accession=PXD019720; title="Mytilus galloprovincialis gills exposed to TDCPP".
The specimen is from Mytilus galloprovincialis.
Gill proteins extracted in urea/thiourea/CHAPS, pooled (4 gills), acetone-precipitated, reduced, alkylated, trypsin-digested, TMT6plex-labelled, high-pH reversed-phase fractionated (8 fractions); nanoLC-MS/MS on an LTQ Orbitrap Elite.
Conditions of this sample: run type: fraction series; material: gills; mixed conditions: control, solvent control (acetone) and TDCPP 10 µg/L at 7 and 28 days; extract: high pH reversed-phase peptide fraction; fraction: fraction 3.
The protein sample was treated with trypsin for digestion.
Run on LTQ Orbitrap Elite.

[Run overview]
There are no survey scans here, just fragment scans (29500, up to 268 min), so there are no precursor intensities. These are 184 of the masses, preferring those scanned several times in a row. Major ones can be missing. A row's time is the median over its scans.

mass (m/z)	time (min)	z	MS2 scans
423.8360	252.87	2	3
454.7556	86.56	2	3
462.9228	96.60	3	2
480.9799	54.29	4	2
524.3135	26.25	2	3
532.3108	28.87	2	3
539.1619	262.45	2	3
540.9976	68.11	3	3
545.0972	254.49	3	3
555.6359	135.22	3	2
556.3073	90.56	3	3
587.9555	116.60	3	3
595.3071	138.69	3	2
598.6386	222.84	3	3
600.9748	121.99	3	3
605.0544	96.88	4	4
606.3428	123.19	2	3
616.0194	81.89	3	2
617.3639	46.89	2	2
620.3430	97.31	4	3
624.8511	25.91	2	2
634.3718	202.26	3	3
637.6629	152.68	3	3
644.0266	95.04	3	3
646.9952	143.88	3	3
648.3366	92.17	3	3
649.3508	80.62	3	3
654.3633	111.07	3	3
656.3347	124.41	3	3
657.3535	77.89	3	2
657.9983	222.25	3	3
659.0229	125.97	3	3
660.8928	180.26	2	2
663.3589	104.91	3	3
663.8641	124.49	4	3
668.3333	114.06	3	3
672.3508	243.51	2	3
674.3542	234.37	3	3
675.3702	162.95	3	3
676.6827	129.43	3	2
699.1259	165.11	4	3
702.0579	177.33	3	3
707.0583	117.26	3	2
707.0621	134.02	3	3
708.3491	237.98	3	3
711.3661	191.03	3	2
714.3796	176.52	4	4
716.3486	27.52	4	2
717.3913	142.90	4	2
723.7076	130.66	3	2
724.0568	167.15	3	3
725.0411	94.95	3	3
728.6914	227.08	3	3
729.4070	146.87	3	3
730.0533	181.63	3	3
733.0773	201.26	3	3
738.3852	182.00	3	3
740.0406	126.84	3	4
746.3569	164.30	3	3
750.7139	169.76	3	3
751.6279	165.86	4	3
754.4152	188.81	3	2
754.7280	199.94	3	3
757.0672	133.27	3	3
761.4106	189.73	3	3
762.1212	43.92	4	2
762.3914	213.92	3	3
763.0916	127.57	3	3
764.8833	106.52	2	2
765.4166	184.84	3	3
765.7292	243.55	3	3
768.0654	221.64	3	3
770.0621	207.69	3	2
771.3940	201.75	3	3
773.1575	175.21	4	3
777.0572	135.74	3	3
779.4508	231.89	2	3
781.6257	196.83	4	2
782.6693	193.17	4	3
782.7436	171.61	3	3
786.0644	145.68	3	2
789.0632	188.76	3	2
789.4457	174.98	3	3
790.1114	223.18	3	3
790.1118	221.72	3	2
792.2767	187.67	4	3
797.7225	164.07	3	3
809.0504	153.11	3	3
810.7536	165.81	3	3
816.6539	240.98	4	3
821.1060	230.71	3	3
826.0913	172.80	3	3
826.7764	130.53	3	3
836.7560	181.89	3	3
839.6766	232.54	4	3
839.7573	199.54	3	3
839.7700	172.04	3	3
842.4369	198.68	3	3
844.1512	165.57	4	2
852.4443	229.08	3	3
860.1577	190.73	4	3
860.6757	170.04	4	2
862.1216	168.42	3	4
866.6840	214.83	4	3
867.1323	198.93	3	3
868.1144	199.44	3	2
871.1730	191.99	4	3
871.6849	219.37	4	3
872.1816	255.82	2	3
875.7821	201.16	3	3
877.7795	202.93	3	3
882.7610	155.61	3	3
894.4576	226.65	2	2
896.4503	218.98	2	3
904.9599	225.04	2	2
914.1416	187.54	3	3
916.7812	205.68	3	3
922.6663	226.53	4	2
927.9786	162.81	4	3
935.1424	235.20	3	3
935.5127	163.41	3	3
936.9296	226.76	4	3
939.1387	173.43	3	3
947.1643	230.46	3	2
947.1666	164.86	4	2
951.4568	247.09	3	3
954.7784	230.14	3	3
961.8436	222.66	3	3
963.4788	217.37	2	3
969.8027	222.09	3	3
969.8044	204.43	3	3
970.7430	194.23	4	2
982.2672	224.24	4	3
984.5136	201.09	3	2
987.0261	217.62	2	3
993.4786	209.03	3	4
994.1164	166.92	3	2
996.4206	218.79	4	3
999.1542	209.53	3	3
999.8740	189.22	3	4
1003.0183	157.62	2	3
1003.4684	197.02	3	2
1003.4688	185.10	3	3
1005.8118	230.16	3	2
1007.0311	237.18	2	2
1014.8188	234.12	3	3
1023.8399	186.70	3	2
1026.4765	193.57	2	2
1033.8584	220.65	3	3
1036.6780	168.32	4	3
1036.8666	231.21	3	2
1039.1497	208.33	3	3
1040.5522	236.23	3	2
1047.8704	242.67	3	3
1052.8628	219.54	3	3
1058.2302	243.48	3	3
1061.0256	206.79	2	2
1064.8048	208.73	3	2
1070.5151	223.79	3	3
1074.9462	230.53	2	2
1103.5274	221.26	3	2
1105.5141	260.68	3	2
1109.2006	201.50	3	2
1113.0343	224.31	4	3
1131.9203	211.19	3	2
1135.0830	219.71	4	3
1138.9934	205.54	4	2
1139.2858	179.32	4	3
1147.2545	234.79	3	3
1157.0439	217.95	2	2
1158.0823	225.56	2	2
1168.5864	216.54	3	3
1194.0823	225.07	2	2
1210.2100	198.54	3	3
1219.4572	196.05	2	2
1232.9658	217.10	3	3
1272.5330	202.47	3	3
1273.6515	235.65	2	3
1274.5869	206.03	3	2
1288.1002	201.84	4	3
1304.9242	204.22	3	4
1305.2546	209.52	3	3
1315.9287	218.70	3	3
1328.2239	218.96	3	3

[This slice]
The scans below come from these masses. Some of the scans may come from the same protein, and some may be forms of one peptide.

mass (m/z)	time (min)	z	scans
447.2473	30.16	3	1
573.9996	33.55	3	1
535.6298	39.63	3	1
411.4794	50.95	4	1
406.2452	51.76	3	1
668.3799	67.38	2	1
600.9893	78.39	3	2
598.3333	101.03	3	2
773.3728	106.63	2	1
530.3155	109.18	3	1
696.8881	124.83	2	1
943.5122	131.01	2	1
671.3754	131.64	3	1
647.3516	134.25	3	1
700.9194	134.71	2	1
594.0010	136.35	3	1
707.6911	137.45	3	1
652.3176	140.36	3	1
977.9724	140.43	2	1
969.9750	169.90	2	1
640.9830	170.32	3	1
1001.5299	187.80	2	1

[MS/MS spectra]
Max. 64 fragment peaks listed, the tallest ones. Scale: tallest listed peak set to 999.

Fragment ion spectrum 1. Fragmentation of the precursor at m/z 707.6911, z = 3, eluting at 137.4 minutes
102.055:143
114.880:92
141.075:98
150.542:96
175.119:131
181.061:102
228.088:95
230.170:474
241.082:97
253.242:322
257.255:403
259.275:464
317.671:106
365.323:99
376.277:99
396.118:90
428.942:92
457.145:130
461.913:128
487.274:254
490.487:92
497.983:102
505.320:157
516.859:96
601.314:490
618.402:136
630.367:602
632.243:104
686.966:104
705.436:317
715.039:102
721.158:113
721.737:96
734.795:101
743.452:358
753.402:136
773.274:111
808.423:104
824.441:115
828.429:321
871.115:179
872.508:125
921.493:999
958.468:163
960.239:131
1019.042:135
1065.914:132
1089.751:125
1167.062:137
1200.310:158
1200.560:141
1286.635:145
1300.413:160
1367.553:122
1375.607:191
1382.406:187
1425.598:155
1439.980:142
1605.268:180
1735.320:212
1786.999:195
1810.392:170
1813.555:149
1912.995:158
Ranked matches: {"(+229.16)-QENIDENQPANVFFAR": "fairly high"}
Assignments: 175.12 (y1); 753.40 (y6); 824.44 (y7); 921.49 (y8); 487.27 (b2); 601.31 (b3); 958.47 (b6); 1200.56 (b8); 102.06 (immonium E); 230.17 (intact tag)

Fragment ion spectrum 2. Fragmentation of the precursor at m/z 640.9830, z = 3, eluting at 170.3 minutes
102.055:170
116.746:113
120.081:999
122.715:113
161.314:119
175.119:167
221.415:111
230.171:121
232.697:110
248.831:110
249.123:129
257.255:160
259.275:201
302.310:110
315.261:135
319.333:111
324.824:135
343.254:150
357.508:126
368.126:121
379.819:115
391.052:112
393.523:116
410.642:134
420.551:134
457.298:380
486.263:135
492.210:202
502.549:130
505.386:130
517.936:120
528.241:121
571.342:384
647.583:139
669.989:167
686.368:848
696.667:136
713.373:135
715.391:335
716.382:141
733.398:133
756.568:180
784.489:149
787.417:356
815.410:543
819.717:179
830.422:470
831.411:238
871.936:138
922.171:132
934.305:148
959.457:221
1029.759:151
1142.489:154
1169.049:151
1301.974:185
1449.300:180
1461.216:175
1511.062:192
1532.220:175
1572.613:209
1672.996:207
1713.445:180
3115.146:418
Ranked matches: {"(+229.16)-INNDEFEDLT(-18.01)NVMR": "low", "(+229.16)-INNDEFED(-18.01)LTNVMR": "very low"}
The peaks do not settle the modification site.
Assignments, taking the likeliest candidate: 175.12 (y1); 715.39 (y6); 830.42 (y7); 959.46 (y8); 343.25 (b1); 457.30 (b2); 571.34 (b3); 686.37 (b4); 815.41 (b5); 315.26 (a1); 787.42 (a5); 102.06 (immonium E); 120.08 (immonium F); 230.17 (intact tag)

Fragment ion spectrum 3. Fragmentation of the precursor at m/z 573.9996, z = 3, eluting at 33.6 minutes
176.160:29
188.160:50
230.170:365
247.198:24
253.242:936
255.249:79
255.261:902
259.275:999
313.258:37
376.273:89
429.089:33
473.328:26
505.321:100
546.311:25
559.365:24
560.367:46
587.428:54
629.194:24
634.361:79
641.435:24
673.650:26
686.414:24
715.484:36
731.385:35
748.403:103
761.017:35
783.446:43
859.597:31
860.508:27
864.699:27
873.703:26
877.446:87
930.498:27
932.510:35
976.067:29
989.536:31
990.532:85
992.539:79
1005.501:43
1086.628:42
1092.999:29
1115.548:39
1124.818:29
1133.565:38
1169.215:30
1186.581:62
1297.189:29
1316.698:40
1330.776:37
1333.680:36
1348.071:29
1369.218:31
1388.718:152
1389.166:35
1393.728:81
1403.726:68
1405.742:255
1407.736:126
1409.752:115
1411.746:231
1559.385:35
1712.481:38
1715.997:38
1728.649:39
Ranked matches: {"(+229.16)-K(+229.16)QQENEEK(+229.16)": "fairly high"}
Assignments: 376.27 (y1); 505.32 (y2); 634.36 (y3); 748.40 (y4); 877.45 (y5); 1005.50 (y6); 1133.57 (y7); 587.43 (b1); 715.48 (b2); 1086.63 (b5); 731.39 (y4-NH3); 1115.55 (y7-H2O); 230.17 (intact tag)

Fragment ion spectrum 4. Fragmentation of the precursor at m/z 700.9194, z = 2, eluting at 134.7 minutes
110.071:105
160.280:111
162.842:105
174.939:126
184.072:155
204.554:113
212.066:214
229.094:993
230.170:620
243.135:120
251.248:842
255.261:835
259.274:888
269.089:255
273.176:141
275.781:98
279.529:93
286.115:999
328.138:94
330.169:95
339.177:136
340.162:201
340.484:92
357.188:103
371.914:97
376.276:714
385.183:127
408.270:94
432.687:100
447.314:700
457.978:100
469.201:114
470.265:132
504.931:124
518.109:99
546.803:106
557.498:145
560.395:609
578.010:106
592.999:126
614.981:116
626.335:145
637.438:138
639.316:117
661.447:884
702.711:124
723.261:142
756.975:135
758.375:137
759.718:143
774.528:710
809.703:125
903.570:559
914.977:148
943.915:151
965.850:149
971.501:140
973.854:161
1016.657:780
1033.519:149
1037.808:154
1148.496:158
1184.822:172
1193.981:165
Ranked matches: {"NNGVLELTLAK(+229.16)": "high"}
Assignments: 376.28 (y1); 447.31 (y2); 560.40 (y3); 661.45 (y4); 774.53 (y5); 903.57 (y6); 1016.66 (y7); 229.09 (b2); 286.12 (b3); 385.18 (b4); 212.07 (b2-NH3); 269.09 (b3-NH3); 357.19 (a4); 243.14 (internal-LE); 230.17 (intact tag)

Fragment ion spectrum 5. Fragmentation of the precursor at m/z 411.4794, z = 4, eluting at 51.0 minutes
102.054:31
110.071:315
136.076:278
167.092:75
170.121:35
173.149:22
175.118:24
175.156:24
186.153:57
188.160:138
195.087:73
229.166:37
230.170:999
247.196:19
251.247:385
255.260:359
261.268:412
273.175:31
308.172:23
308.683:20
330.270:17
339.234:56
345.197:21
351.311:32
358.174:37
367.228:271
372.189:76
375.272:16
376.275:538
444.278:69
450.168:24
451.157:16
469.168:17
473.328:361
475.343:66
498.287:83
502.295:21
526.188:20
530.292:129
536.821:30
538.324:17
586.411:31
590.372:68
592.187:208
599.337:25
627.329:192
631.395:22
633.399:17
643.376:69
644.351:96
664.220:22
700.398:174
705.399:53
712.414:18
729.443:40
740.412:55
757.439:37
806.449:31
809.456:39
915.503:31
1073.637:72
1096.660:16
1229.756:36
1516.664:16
Ranked matches: {"(+229.16)-HYLGHTDDVK(+229.16)": "high"}
Assignments: 376.28 (y1); 475.34 (y2); 590.37 (y3); 705.40 (y4); 806.45 (y5); 367.23 (b1); 530.29 (b2); 643.38 (b3); 700.40 (b4); 339.23 (a1); 502.30 (a2); 308.17 (internal-LGH); 469.17 (internal-HTDD); 110.07 (immonium H); 136.08 (immonium Y); 230.17 (intact tag)

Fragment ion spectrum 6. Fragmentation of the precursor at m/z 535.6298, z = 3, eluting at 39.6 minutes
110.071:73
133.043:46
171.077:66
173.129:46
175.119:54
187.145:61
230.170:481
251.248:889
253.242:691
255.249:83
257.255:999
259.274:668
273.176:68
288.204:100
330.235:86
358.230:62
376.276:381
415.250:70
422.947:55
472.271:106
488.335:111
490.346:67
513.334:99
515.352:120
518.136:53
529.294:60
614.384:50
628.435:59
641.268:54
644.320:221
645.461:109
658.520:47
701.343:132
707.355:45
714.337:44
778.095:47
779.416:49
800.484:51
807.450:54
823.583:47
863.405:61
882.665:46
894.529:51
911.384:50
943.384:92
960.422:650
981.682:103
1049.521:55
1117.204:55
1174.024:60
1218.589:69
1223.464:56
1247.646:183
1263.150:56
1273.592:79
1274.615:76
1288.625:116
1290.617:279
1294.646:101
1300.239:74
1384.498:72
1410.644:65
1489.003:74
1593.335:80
Ranked matches: {"(+229.16)-QGGGDGSGDIRK(+229.16)": "high"}
Assignments: 376.28 (y1); 645.46 (y3); 1247.65 (y11); 358.23 (b1); 415.25 (b2); 472.27 (b3); 529.29 (b4); 644.32 (b5); 701.34 (b6); 960.42 (b9); 515.35 (y2-NH3); 628.44 (y3-NH3); 800.48 (y5-NH3); 330.24 (a1); 230.17 (intact tag)

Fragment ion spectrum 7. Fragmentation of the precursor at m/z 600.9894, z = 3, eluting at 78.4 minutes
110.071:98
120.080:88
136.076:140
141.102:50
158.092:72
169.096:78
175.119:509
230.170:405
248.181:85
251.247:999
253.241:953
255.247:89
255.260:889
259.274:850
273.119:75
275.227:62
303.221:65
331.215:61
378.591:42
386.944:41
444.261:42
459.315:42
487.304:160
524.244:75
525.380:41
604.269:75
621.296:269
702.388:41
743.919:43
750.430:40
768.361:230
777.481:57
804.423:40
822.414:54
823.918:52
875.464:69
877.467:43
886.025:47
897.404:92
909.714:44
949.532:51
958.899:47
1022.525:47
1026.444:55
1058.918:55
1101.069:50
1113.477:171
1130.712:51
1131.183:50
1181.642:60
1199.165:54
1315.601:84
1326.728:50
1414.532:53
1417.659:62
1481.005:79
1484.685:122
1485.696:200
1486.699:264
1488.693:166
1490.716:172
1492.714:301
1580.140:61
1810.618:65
Ranked matches: {"(+229.16)-TK(+229.16)SEEFPAYDR": "high"}
Assignments: 175.12 (y1); 524.24 (y4); 621.30 (y5); 768.36 (y6); 897.40 (y7); 1026.44 (y8); 1113.48 (y9); 331.22 (b1); 158.09 (y1-NH3); 273.12 (y2-NH3); 604.27 (y5-NH3); 444.26 (b4-NH3++); 303.22 (a1); 120.08 (immonium F); 136.08 (immonium Y); 230.17 (intact tag)

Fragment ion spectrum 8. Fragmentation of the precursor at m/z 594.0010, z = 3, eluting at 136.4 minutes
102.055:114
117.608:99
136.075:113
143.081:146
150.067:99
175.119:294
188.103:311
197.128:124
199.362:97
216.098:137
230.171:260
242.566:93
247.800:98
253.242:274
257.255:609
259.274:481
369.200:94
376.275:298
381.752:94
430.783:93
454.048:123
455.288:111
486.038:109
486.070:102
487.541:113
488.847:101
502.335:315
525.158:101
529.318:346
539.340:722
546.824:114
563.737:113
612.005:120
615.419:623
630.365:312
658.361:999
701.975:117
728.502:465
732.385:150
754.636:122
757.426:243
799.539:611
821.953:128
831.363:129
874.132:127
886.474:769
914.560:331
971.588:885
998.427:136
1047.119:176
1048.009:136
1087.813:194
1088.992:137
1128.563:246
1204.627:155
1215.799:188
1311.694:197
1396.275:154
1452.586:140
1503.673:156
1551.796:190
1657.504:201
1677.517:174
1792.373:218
Ranked matches: unidentified

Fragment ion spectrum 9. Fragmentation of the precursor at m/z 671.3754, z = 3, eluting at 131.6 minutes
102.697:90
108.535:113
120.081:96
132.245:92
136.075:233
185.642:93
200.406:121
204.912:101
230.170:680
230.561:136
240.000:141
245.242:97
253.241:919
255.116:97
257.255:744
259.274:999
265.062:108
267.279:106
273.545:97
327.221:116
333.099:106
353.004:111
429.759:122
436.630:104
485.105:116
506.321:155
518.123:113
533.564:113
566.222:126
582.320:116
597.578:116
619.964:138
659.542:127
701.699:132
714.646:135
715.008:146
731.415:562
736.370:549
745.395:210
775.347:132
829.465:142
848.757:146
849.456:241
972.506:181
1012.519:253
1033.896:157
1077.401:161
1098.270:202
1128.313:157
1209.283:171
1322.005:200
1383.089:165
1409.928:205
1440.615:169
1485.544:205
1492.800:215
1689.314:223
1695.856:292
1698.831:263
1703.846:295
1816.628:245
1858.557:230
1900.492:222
Ranked matches: {"(+229.16)-YIDDIYLRPEEK(+229.16)": "fairly high"}
Assignments: 731.42 (y4); 506.32 (b2); 736.37 (b4); 849.46 (b5); 1012.52 (b6); 745.40 (b10-H2O++); 136.08 (immonium Y); 230.17 (intact tag)

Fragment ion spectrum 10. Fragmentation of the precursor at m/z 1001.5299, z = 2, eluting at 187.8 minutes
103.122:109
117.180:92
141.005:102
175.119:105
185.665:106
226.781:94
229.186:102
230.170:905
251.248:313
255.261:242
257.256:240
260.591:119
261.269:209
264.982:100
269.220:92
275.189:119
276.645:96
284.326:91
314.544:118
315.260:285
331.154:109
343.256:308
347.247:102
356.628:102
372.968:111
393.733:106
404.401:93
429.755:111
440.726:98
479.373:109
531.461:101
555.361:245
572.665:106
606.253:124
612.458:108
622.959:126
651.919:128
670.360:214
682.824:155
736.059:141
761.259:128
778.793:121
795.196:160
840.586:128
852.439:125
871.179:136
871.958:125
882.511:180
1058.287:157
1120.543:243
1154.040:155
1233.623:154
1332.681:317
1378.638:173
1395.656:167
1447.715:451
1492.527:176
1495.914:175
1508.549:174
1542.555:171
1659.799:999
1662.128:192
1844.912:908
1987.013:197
Ranked matches: {"(+229.16)-LPDDVLFC(+57.02)EEPLVAR": "fairly high"}
Assignments: 175.12 (y1); 555.36 (y5); 1120.54 (y9); 1233.62 (y10); 1332.68 (y11); 1659.80 (y14); 343.26 (b1); 670.36 (b4); 882.51 (b6); 1447.72 (b10); 315.26 (a1); 230.17 (intact tag)

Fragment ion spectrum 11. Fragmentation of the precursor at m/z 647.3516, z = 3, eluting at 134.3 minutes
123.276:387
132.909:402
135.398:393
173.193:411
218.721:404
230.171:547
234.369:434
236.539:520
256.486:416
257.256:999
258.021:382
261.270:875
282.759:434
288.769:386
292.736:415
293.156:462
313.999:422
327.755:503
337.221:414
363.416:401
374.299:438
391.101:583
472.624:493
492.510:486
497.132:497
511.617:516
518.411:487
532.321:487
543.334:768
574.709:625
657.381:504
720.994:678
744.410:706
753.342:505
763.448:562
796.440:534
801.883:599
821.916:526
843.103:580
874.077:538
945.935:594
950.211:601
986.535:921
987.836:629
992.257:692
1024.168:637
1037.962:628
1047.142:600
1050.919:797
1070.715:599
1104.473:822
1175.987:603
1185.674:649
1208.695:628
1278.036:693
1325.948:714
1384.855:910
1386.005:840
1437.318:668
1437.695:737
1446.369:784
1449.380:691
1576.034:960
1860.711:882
Ranked matches: {"(+229.16)-ALENSLESAYQEK(+229.16)": "fairly high"}
Assignments: 796.44 (y4); 543.33 (b3); 657.38 (b4); 744.41 (b5); 986.54 (b7); 230.17 (intact tag)

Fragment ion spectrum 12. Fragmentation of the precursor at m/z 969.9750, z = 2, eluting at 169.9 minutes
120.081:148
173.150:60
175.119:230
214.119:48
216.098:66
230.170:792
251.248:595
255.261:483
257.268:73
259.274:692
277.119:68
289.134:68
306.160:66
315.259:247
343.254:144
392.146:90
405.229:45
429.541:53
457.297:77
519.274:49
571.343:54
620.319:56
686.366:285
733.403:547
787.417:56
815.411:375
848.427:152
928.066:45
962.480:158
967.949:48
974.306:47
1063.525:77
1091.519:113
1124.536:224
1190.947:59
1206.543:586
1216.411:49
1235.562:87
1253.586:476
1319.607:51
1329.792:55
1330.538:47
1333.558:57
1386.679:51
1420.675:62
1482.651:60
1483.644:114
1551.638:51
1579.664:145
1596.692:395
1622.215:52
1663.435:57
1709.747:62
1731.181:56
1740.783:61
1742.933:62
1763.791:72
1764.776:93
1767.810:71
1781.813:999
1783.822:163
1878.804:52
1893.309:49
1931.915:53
Ranked matches: {"(+229.16)-INNDEFEDLTNVMR": "high"}
Assignments: 175.12 (y1); 306.16 (y2); 405.23 (y3); 519.27 (y4); 620.32 (y5); 733.40 (y6); 848.43 (y7); 1124.54 (y9); 1253.59 (y10); 1482.65 (y12); 1596.69 (y13); 343.25 (b1); 457.30 (b2); 571.34 (b3); 686.37 (b4); 815.41 (b5); 962.48 (b6); 1091.52 (b7); 1206.54 (b8); 1420.68 (b10); 289.13 (y2-NH3); 1235.56 (y10-H2O); 1579.66 (y13-NH3); 315.26 (a1); 787.42 (a5); 1063.53 (a7); 214.12 (internal-NV); 216.10 (internal-TN); 277.12 (internal-EF); 392.15 (internal-DEF); 120.08 (immonium F); 230.17 (intact tag)

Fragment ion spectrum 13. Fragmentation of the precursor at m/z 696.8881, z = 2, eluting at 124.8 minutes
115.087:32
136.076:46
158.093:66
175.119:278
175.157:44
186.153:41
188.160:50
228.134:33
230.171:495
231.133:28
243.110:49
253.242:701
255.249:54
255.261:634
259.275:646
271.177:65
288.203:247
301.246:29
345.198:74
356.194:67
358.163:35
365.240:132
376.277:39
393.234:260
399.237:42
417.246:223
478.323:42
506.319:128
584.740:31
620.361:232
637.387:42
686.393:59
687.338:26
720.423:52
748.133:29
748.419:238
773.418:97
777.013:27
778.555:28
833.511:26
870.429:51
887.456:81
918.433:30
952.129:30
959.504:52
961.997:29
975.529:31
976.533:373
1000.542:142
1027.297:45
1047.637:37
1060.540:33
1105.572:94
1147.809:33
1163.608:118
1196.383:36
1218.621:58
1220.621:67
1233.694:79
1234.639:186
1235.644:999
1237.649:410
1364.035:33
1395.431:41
Ranked matches: {"(+229.16)-YINQLDELR": "high"}
Assignments: 175.12 (y1); 288.20 (y2); 417.25 (y3); 773.42 (y6); 887.46 (y7); 1000.54 (y8); 393.23 (b1); 506.32 (b2); 620.36 (b3); 748.42 (b4); 976.53 (b6); 1105.57 (b7); 158.09 (y1-NH3); 271.18 (y2-NH3); 399.24 (y3-H2O); 870.43 (y7-NH3); 959.50 (b6-NH3); 365.24 (a1); 478.32 (a2); 720.42 (a4); 356.19 (internal-INQ); 358.16 (internal-LDE); 136.08 (immonium Y); 230.17 (intact tag)

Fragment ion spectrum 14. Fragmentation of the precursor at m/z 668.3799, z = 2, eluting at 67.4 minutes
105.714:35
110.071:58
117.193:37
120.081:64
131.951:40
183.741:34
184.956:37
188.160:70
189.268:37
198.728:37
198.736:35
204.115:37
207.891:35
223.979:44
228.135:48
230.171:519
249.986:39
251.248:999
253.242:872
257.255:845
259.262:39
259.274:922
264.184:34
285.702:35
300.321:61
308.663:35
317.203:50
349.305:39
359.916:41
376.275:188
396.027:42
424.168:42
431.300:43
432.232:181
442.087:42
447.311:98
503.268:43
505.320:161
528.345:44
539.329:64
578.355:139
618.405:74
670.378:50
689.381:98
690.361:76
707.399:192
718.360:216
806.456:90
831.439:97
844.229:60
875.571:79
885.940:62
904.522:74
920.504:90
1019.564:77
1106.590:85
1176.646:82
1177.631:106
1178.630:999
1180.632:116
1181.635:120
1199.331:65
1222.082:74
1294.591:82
Ranked matches: {"(+229.16)-SDASQLEK(+229.16)": "fairly high"}
Assignments: 376.28 (y1); 505.32 (y2); 618.41 (y3); 904.52 (y6); 1019.56 (y7); 317.20 (b1); 432.23 (b2); 503.27 (b3); 718.36 (b5); 831.44 (b6); 690.36 (a5); 230.17 (intact tag)

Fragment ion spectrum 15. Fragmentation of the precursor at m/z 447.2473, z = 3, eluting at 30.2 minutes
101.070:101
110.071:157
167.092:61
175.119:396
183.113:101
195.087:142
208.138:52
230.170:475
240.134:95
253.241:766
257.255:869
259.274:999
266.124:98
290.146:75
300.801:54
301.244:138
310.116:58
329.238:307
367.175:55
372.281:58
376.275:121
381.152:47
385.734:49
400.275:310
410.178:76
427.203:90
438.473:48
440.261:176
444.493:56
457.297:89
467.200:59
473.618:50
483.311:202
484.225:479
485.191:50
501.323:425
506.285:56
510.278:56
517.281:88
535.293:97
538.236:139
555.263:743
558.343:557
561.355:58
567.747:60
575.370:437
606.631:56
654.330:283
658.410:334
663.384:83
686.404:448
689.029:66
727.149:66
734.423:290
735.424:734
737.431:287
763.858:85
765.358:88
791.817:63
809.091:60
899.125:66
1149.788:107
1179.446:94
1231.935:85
Ranked matches: {"(+229.16)-VATGQVAGHDR": "high"}
Assignments: 175.12 (y1); 290.15 (y2); 427.20 (y3); 484.23 (y4); 555.26 (y5); 654.33 (y6); 329.24 (b1); 400.28 (b2); 501.32 (b3); 558.34 (b4); 686.40 (b5); 410.18 (y3-NH3); 467.20 (y4-NH3); 538.24 (y5-NH3); 765.36 (y7-NH3); 483.31 (b3-H2O); 517.28 (b9-NH3++); 301.24 (a1); 372.28 (a2); 658.41 (a5); 266.12 (internal-AGH); 310.12 (internal-GHD); 381.15 (internal-AGHD); 101.07 (immonium Q); 110.07 (immonium H); 230.17 (intact tag)

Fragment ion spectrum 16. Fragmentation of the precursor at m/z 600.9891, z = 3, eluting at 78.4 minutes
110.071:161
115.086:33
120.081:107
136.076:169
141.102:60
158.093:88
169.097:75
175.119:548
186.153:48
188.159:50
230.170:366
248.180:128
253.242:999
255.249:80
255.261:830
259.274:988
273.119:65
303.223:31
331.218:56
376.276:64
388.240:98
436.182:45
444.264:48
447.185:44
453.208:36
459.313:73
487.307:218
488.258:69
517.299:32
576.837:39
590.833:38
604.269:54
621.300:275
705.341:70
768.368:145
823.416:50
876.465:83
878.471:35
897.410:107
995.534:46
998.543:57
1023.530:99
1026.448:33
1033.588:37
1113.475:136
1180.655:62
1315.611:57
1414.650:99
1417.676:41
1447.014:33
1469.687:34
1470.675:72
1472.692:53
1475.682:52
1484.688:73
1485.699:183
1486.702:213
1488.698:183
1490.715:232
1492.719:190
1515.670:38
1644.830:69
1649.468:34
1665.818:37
The same precursor as scan 7 and at about the same time. Recurring here: that scan's b1, y1, y5, y6, y7, y8 and y9.
Ranked matches: {"(+229.16)-TK(+229.16)SEEFPAYDR": "high"}
Assignments: 175.12 (y1); 453.21 (y3); 621.30 (y5); 768.37 (y6); 897.41 (y7); 1026.45 (y8); 1113.48 (y9); 331.22 (b1); 1033.59 (b5); 517.30 (b5++); 1180.66 (b6); 590.83 (b6++); 158.09 (y1-NH3); 273.12 (y2-NH3); 436.18 (y3-NH3); 604.27 (y5-NH3); 444.26 (b4-NH3++); 303.22 (a1); 447.19 (internal-PAYD); 120.08 (immonium F); 136.08 (immonium Y); 230.17 (intact tag)

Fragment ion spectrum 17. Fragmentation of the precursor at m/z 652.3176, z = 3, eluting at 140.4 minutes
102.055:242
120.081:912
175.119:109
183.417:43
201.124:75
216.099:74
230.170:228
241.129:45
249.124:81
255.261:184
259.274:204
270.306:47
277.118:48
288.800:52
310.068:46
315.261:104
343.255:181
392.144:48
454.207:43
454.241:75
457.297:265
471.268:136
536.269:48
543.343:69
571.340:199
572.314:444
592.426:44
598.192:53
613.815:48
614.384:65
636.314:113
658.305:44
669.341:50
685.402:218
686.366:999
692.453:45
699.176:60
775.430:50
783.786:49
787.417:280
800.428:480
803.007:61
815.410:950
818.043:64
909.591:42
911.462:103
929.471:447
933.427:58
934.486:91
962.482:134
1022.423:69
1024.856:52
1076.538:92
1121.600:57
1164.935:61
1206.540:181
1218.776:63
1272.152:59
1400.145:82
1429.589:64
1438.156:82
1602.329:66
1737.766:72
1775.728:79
Compared with scan 12, the neutral mass is about 16.00 Da heavier. Recurring here: scan 12's b1, b2, b3, b4, b5, b6, b8 and y1. Moved by the same mass: that scan's y5 to 636.31.
Ranked matches: {"(+229.16)-INNDEFEDLTNVM(+15.99)R": "high"}
Assignments: 175.12 (y1); 636.31 (y5); 343.26 (b1); 457.30 (b2); 571.34 (b3); 686.37 (b4); 815.41 (b5); 962.48 (b6); 1206.54 (b8); 471.27 (y4-CH4SO); 572.31 (y5-CH4SO); 685.40 (y6-CH4SO); 800.43 (y7-CH4SO); 929.47 (y8-CH4SO); 1076.54 (y9-CH4SO); 669.34 (b4-NH3); 315.26 (a1); 543.34 (a3); 787.42 (a5); 934.49 (a6); 216.10 (internal-TN); 249.12 (internal-EF-CO); 277.12 (internal-EF); 392.14 (internal-DEF); 102.06 (immonium E); 120.08 (immonium F); 230.17 (intact tag)

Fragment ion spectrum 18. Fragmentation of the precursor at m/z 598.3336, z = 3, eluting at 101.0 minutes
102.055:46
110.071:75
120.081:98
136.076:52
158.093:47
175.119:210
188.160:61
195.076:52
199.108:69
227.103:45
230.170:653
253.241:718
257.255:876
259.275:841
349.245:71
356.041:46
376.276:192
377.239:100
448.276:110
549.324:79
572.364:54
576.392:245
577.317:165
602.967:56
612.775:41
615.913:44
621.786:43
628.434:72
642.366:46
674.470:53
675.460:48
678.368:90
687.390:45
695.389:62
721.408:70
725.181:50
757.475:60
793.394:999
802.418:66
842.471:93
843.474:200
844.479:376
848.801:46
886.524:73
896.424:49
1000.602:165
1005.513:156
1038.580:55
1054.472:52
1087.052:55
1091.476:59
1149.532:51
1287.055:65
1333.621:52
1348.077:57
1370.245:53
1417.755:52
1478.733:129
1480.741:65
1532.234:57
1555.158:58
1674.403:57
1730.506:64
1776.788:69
Ranked matches: {"(+229.16)-FAETDPEELK(+229.16)R": "high"}
Assignments: 175.12 (y1); 1000.60 (y6); 377.24 (b1); 448.28 (b2); 577.32 (b3); 678.37 (b4); 793.39 (b5); 158.09 (y1-NH3); 628.43 (y3-NH3); 757.48 (y4-NH3); 886.52 (y5-NH3); 349.25 (a1); 549.32 (a3); 102.06 (immonium E); 120.08 (immonium F); 230.17 (intact tag)

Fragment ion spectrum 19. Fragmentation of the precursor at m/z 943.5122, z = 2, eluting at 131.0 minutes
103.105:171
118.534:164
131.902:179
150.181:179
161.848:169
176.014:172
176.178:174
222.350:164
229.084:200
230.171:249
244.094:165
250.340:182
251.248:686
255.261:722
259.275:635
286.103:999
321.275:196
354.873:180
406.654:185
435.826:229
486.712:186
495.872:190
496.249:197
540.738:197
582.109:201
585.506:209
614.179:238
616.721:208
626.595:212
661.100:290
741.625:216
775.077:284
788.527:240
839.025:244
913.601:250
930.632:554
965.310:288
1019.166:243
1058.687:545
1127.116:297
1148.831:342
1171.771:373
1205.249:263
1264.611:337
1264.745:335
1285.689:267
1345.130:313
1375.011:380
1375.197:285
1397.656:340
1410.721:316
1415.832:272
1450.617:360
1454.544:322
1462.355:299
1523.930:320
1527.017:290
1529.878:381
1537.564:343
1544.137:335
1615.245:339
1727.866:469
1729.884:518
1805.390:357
Ranked matches: {"(+42.01)-ADGANEDLQTAILK(+229.16)R": "high"}
Assignments: 930.63 (y6); 1058.69 (y7); 1171.77 (y8); 1415.83 (y10); 1529.88 (y11); 229.08 (b2); 286.10 (b3); 913.60 (y6-NH3); 230.17 (intact tag)

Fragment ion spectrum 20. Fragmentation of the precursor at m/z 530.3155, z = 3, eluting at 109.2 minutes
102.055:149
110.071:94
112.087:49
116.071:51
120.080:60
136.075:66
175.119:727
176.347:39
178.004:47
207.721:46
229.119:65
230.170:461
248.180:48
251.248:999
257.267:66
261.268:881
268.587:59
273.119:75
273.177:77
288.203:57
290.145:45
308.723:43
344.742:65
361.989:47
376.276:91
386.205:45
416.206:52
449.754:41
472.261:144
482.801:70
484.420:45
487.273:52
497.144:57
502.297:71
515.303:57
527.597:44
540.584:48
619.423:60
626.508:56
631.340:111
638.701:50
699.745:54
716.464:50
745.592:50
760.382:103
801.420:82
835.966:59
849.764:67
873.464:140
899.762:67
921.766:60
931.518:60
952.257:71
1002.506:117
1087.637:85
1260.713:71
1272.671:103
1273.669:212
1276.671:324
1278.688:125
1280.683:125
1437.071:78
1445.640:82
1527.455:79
Ranked matches: {"(+229.16)-K(+229.16)ELEEVLDR": "high"}
Assignments: 175.12 (y1); 290.15 (y2); 502.30 (y4); 631.34 (y5); 760.38 (y6); 873.46 (y7); 1002.51 (y8); 716.46 (b2); 1087.64 (b5); 273.12 (y2-NH3); 386.21 (y3-NH3); 102.06 (immonium E); 112.09 (immonium R-NH3); 230.17 (intact tag)

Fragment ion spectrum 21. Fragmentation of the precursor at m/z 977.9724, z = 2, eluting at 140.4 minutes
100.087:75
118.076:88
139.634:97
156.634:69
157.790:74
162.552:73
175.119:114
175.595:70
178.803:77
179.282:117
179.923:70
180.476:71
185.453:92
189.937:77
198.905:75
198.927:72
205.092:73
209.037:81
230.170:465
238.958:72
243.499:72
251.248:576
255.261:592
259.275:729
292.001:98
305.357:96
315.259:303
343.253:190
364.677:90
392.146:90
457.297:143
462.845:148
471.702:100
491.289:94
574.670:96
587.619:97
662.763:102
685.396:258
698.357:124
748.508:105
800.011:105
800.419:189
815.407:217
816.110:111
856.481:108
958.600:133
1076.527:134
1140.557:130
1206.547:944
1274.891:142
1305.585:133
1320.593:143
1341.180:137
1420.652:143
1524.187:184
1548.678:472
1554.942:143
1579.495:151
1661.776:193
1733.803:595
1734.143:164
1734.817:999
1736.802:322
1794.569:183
Same neutral mass as scan 17, in a different charge state and at about the same time. Recurring here: scan 17's b1, b2, b5, b8 and y1.
Ranked matches: {"(+229.16)-INNDEFEDLTNVM(+15.99)R": "fairly high"}
Assignments: 175.12 (y1); 343.25 (b1); 457.30 (b2); 815.41 (b5); 1206.55 (b8); 685.40 (y6-CH4SO); 315.26 (a1); 230.17 (intact tag)

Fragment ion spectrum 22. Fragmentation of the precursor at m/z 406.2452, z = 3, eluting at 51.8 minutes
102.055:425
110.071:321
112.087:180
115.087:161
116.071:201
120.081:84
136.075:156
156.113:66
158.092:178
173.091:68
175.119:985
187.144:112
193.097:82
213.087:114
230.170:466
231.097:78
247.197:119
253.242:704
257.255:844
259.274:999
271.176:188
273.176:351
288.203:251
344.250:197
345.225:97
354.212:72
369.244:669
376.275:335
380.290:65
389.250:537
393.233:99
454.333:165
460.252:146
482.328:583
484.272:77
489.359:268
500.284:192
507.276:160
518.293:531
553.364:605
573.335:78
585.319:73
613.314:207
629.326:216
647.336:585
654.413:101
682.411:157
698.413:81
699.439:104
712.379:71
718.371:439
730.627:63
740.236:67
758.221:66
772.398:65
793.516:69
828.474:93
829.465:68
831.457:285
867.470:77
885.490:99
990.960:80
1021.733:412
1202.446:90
Ranked matches: {"(+229.16)-RLAEETLR": "high"}
Assignments: 175.12 (y1); 288.20 (y2); 389.25 (y3); 518.29 (y4); 647.34 (y5); 718.37 (y6); 831.46 (y7); 699.44 (b4); 828.47 (b5); 158.09 (y1-NH3); 271.18 (y2-NH3); 500.28 (y4-H2O); 629.33 (y5-H2O); 482.33 (b2-NH3); 553.36 (b3-NH3); 682.41 (b4-NH3); 102.06 (immonium E); 112.09 (immonium R-NH3); 230.17 (intact tag)

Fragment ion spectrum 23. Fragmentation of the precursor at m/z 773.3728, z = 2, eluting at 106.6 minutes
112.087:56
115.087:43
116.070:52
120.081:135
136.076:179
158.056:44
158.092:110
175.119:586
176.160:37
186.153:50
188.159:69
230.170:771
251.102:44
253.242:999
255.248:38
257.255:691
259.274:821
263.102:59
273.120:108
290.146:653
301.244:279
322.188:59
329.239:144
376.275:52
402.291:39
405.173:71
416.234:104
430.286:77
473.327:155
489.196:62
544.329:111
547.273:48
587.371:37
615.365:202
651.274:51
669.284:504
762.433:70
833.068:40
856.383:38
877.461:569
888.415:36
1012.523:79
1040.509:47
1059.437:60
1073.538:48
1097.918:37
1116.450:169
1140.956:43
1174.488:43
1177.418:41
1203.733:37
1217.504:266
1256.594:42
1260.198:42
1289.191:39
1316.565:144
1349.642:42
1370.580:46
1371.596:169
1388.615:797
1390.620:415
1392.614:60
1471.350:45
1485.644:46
Ranked matches: {"(+229.16)-VTGGAFDYTDDR": "high"}
Assignments: 175.12 (y1); 290.15 (y2); 405.17 (y3); 669.28 (y5); 1059.44 (y9); 1116.45 (y10); 1217.50 (y11); 329.24 (b1); 430.29 (b2); 544.33 (b4); 615.37 (b5); 762.43 (b6); 877.46 (b7); 1256.59 (b10); 158.09 (y1-NH3); 273.12 (y2-NH3); 489.20 (y4-NH3); 651.27 (y5-H2O); 301.24 (a1); 402.29 (a2); 587.37 (a5); 263.10 (internal-FD); 112.09 (immonium R-NH3); 120.08 (immonium F); 136.08 (immonium Y); 230.17 (intact tag)

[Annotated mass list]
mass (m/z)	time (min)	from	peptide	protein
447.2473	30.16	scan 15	(+229.16)-VATGQVAGHDR	Echinoderm microtubule-associated protein-like 1/2 (A0A8B6GX62)
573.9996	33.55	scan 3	(+229.16)-K(+229.16)QQENEEK(+229.16)	Cancer susceptibility candidate protein 1 (A0A8B6E1P8)
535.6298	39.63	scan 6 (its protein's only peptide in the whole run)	(+229.16)-QGGGDGSGDIRK(+229.16)	Major vault protein (A0A8B6H5L2) (rests on one peptide)
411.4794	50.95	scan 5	(+229.16)-HYLGHTDDVK(+229.16)	Echinoderm microtubule-associated protein-like 1/2 (A0A8B6GX62)
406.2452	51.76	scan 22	(+229.16)-RLAEETLR	Laminin, gamma 1 (A0A8B6GPC6)
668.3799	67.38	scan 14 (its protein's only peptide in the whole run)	(+229.16)-SDASQLEK(+229.16)	Protein kinase domain-containing protein (A0A8B6G2L4) (rests on one peptide)
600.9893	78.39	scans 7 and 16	(+229.16)-TK(+229.16)SEEFPAYDR	Microtubule-associated protein Jupiter (A0A8B6CE16)
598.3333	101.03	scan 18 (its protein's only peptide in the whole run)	(+229.16)-FAETDPEELK(+229.16)R	Tubulin-folding cofactor B (A0A8B6E569) (rests on one peptide)
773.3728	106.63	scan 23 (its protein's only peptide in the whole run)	(+229.16)-VTGGAFDYTDDR	Uncharacterized protein (A0A8B6DMI2) (rests on one peptide)
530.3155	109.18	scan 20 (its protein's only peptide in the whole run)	(+229.16)-K(+229.16)ELEEVLDR	N-acetyltransferase domain-containing protein (A0A8B6BNE0) (rests on one peptide)
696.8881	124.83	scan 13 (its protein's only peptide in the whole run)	(+229.16)-YINQLDELR	CCDC113/CCDC96 coiled-coil domain-containing protein (A0A8B6D3W8) (rests on one peptide)
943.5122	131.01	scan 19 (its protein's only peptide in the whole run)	(+42.01)-ADGANEDLQTAILK(+229.16)R	Uncharacterized protein (A0A8B6FD77) (rests on one peptide)
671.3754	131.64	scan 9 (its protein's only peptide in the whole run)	(+229.16)-YIDDIYLRPEEK(+229.16)	Uncharacterized protein (A0A8B6E8L3) (rests on one peptide)
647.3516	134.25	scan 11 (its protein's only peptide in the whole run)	(+229.16)-ALENSLESAYQEK(+229.16)	WWE domain-containing protein (A0A8B6DV78) (rests on one peptide)
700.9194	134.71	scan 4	NNGVLELTLAK(+229.16)	MgC1q8
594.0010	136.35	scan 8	not assigned	-
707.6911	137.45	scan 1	(+229.16)-QENIDENQPANVFFAR	Phosphoacetylglucosamine mutase (A0A8B6DE11)
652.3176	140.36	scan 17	(+229.16)-INNDEFEDLTNVM(+15.99)R	MgC1q8
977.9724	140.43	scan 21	(+229.16)-INNDEFEDLTNVM(+15.99)R	MgC1q8
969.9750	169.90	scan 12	(+229.16)-INNDEFEDLTNVMR	MgC1q8
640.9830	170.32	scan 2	(+229.16)-INNDEFEDLT(-18.01)NVMR (site uncertain)	MgC1q8
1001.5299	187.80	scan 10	(+229.16)-LPDDVLFC(+57.02)EEPLVAR	Cancer susceptibility candidate protein 1 (A0A8B6E1P8)

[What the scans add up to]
- Scans 2, 4, 12, 17 and 21: 2 peptides of Putative C1q domain containing protein MgC1q8 (MgC1q8, F0V445). These scans cover residues 48-61 and 133-143 of its 199 residues.
- Scans 3 and 10: 2 peptides of Cancer susceptibility candidate protein 1 (MGAL_10B002333, A0A8B6E1P8). These scans cover residues 58-65 and 452-466 of its 797 residues.
- Scans 5 and 15: 2 peptides of Echinoderm microtubule-associated protein-like 1/2 (MGAL_10B062815, A0A8B6GX62). These scans cover residues 267-276 and 287-297 of its 554 residues.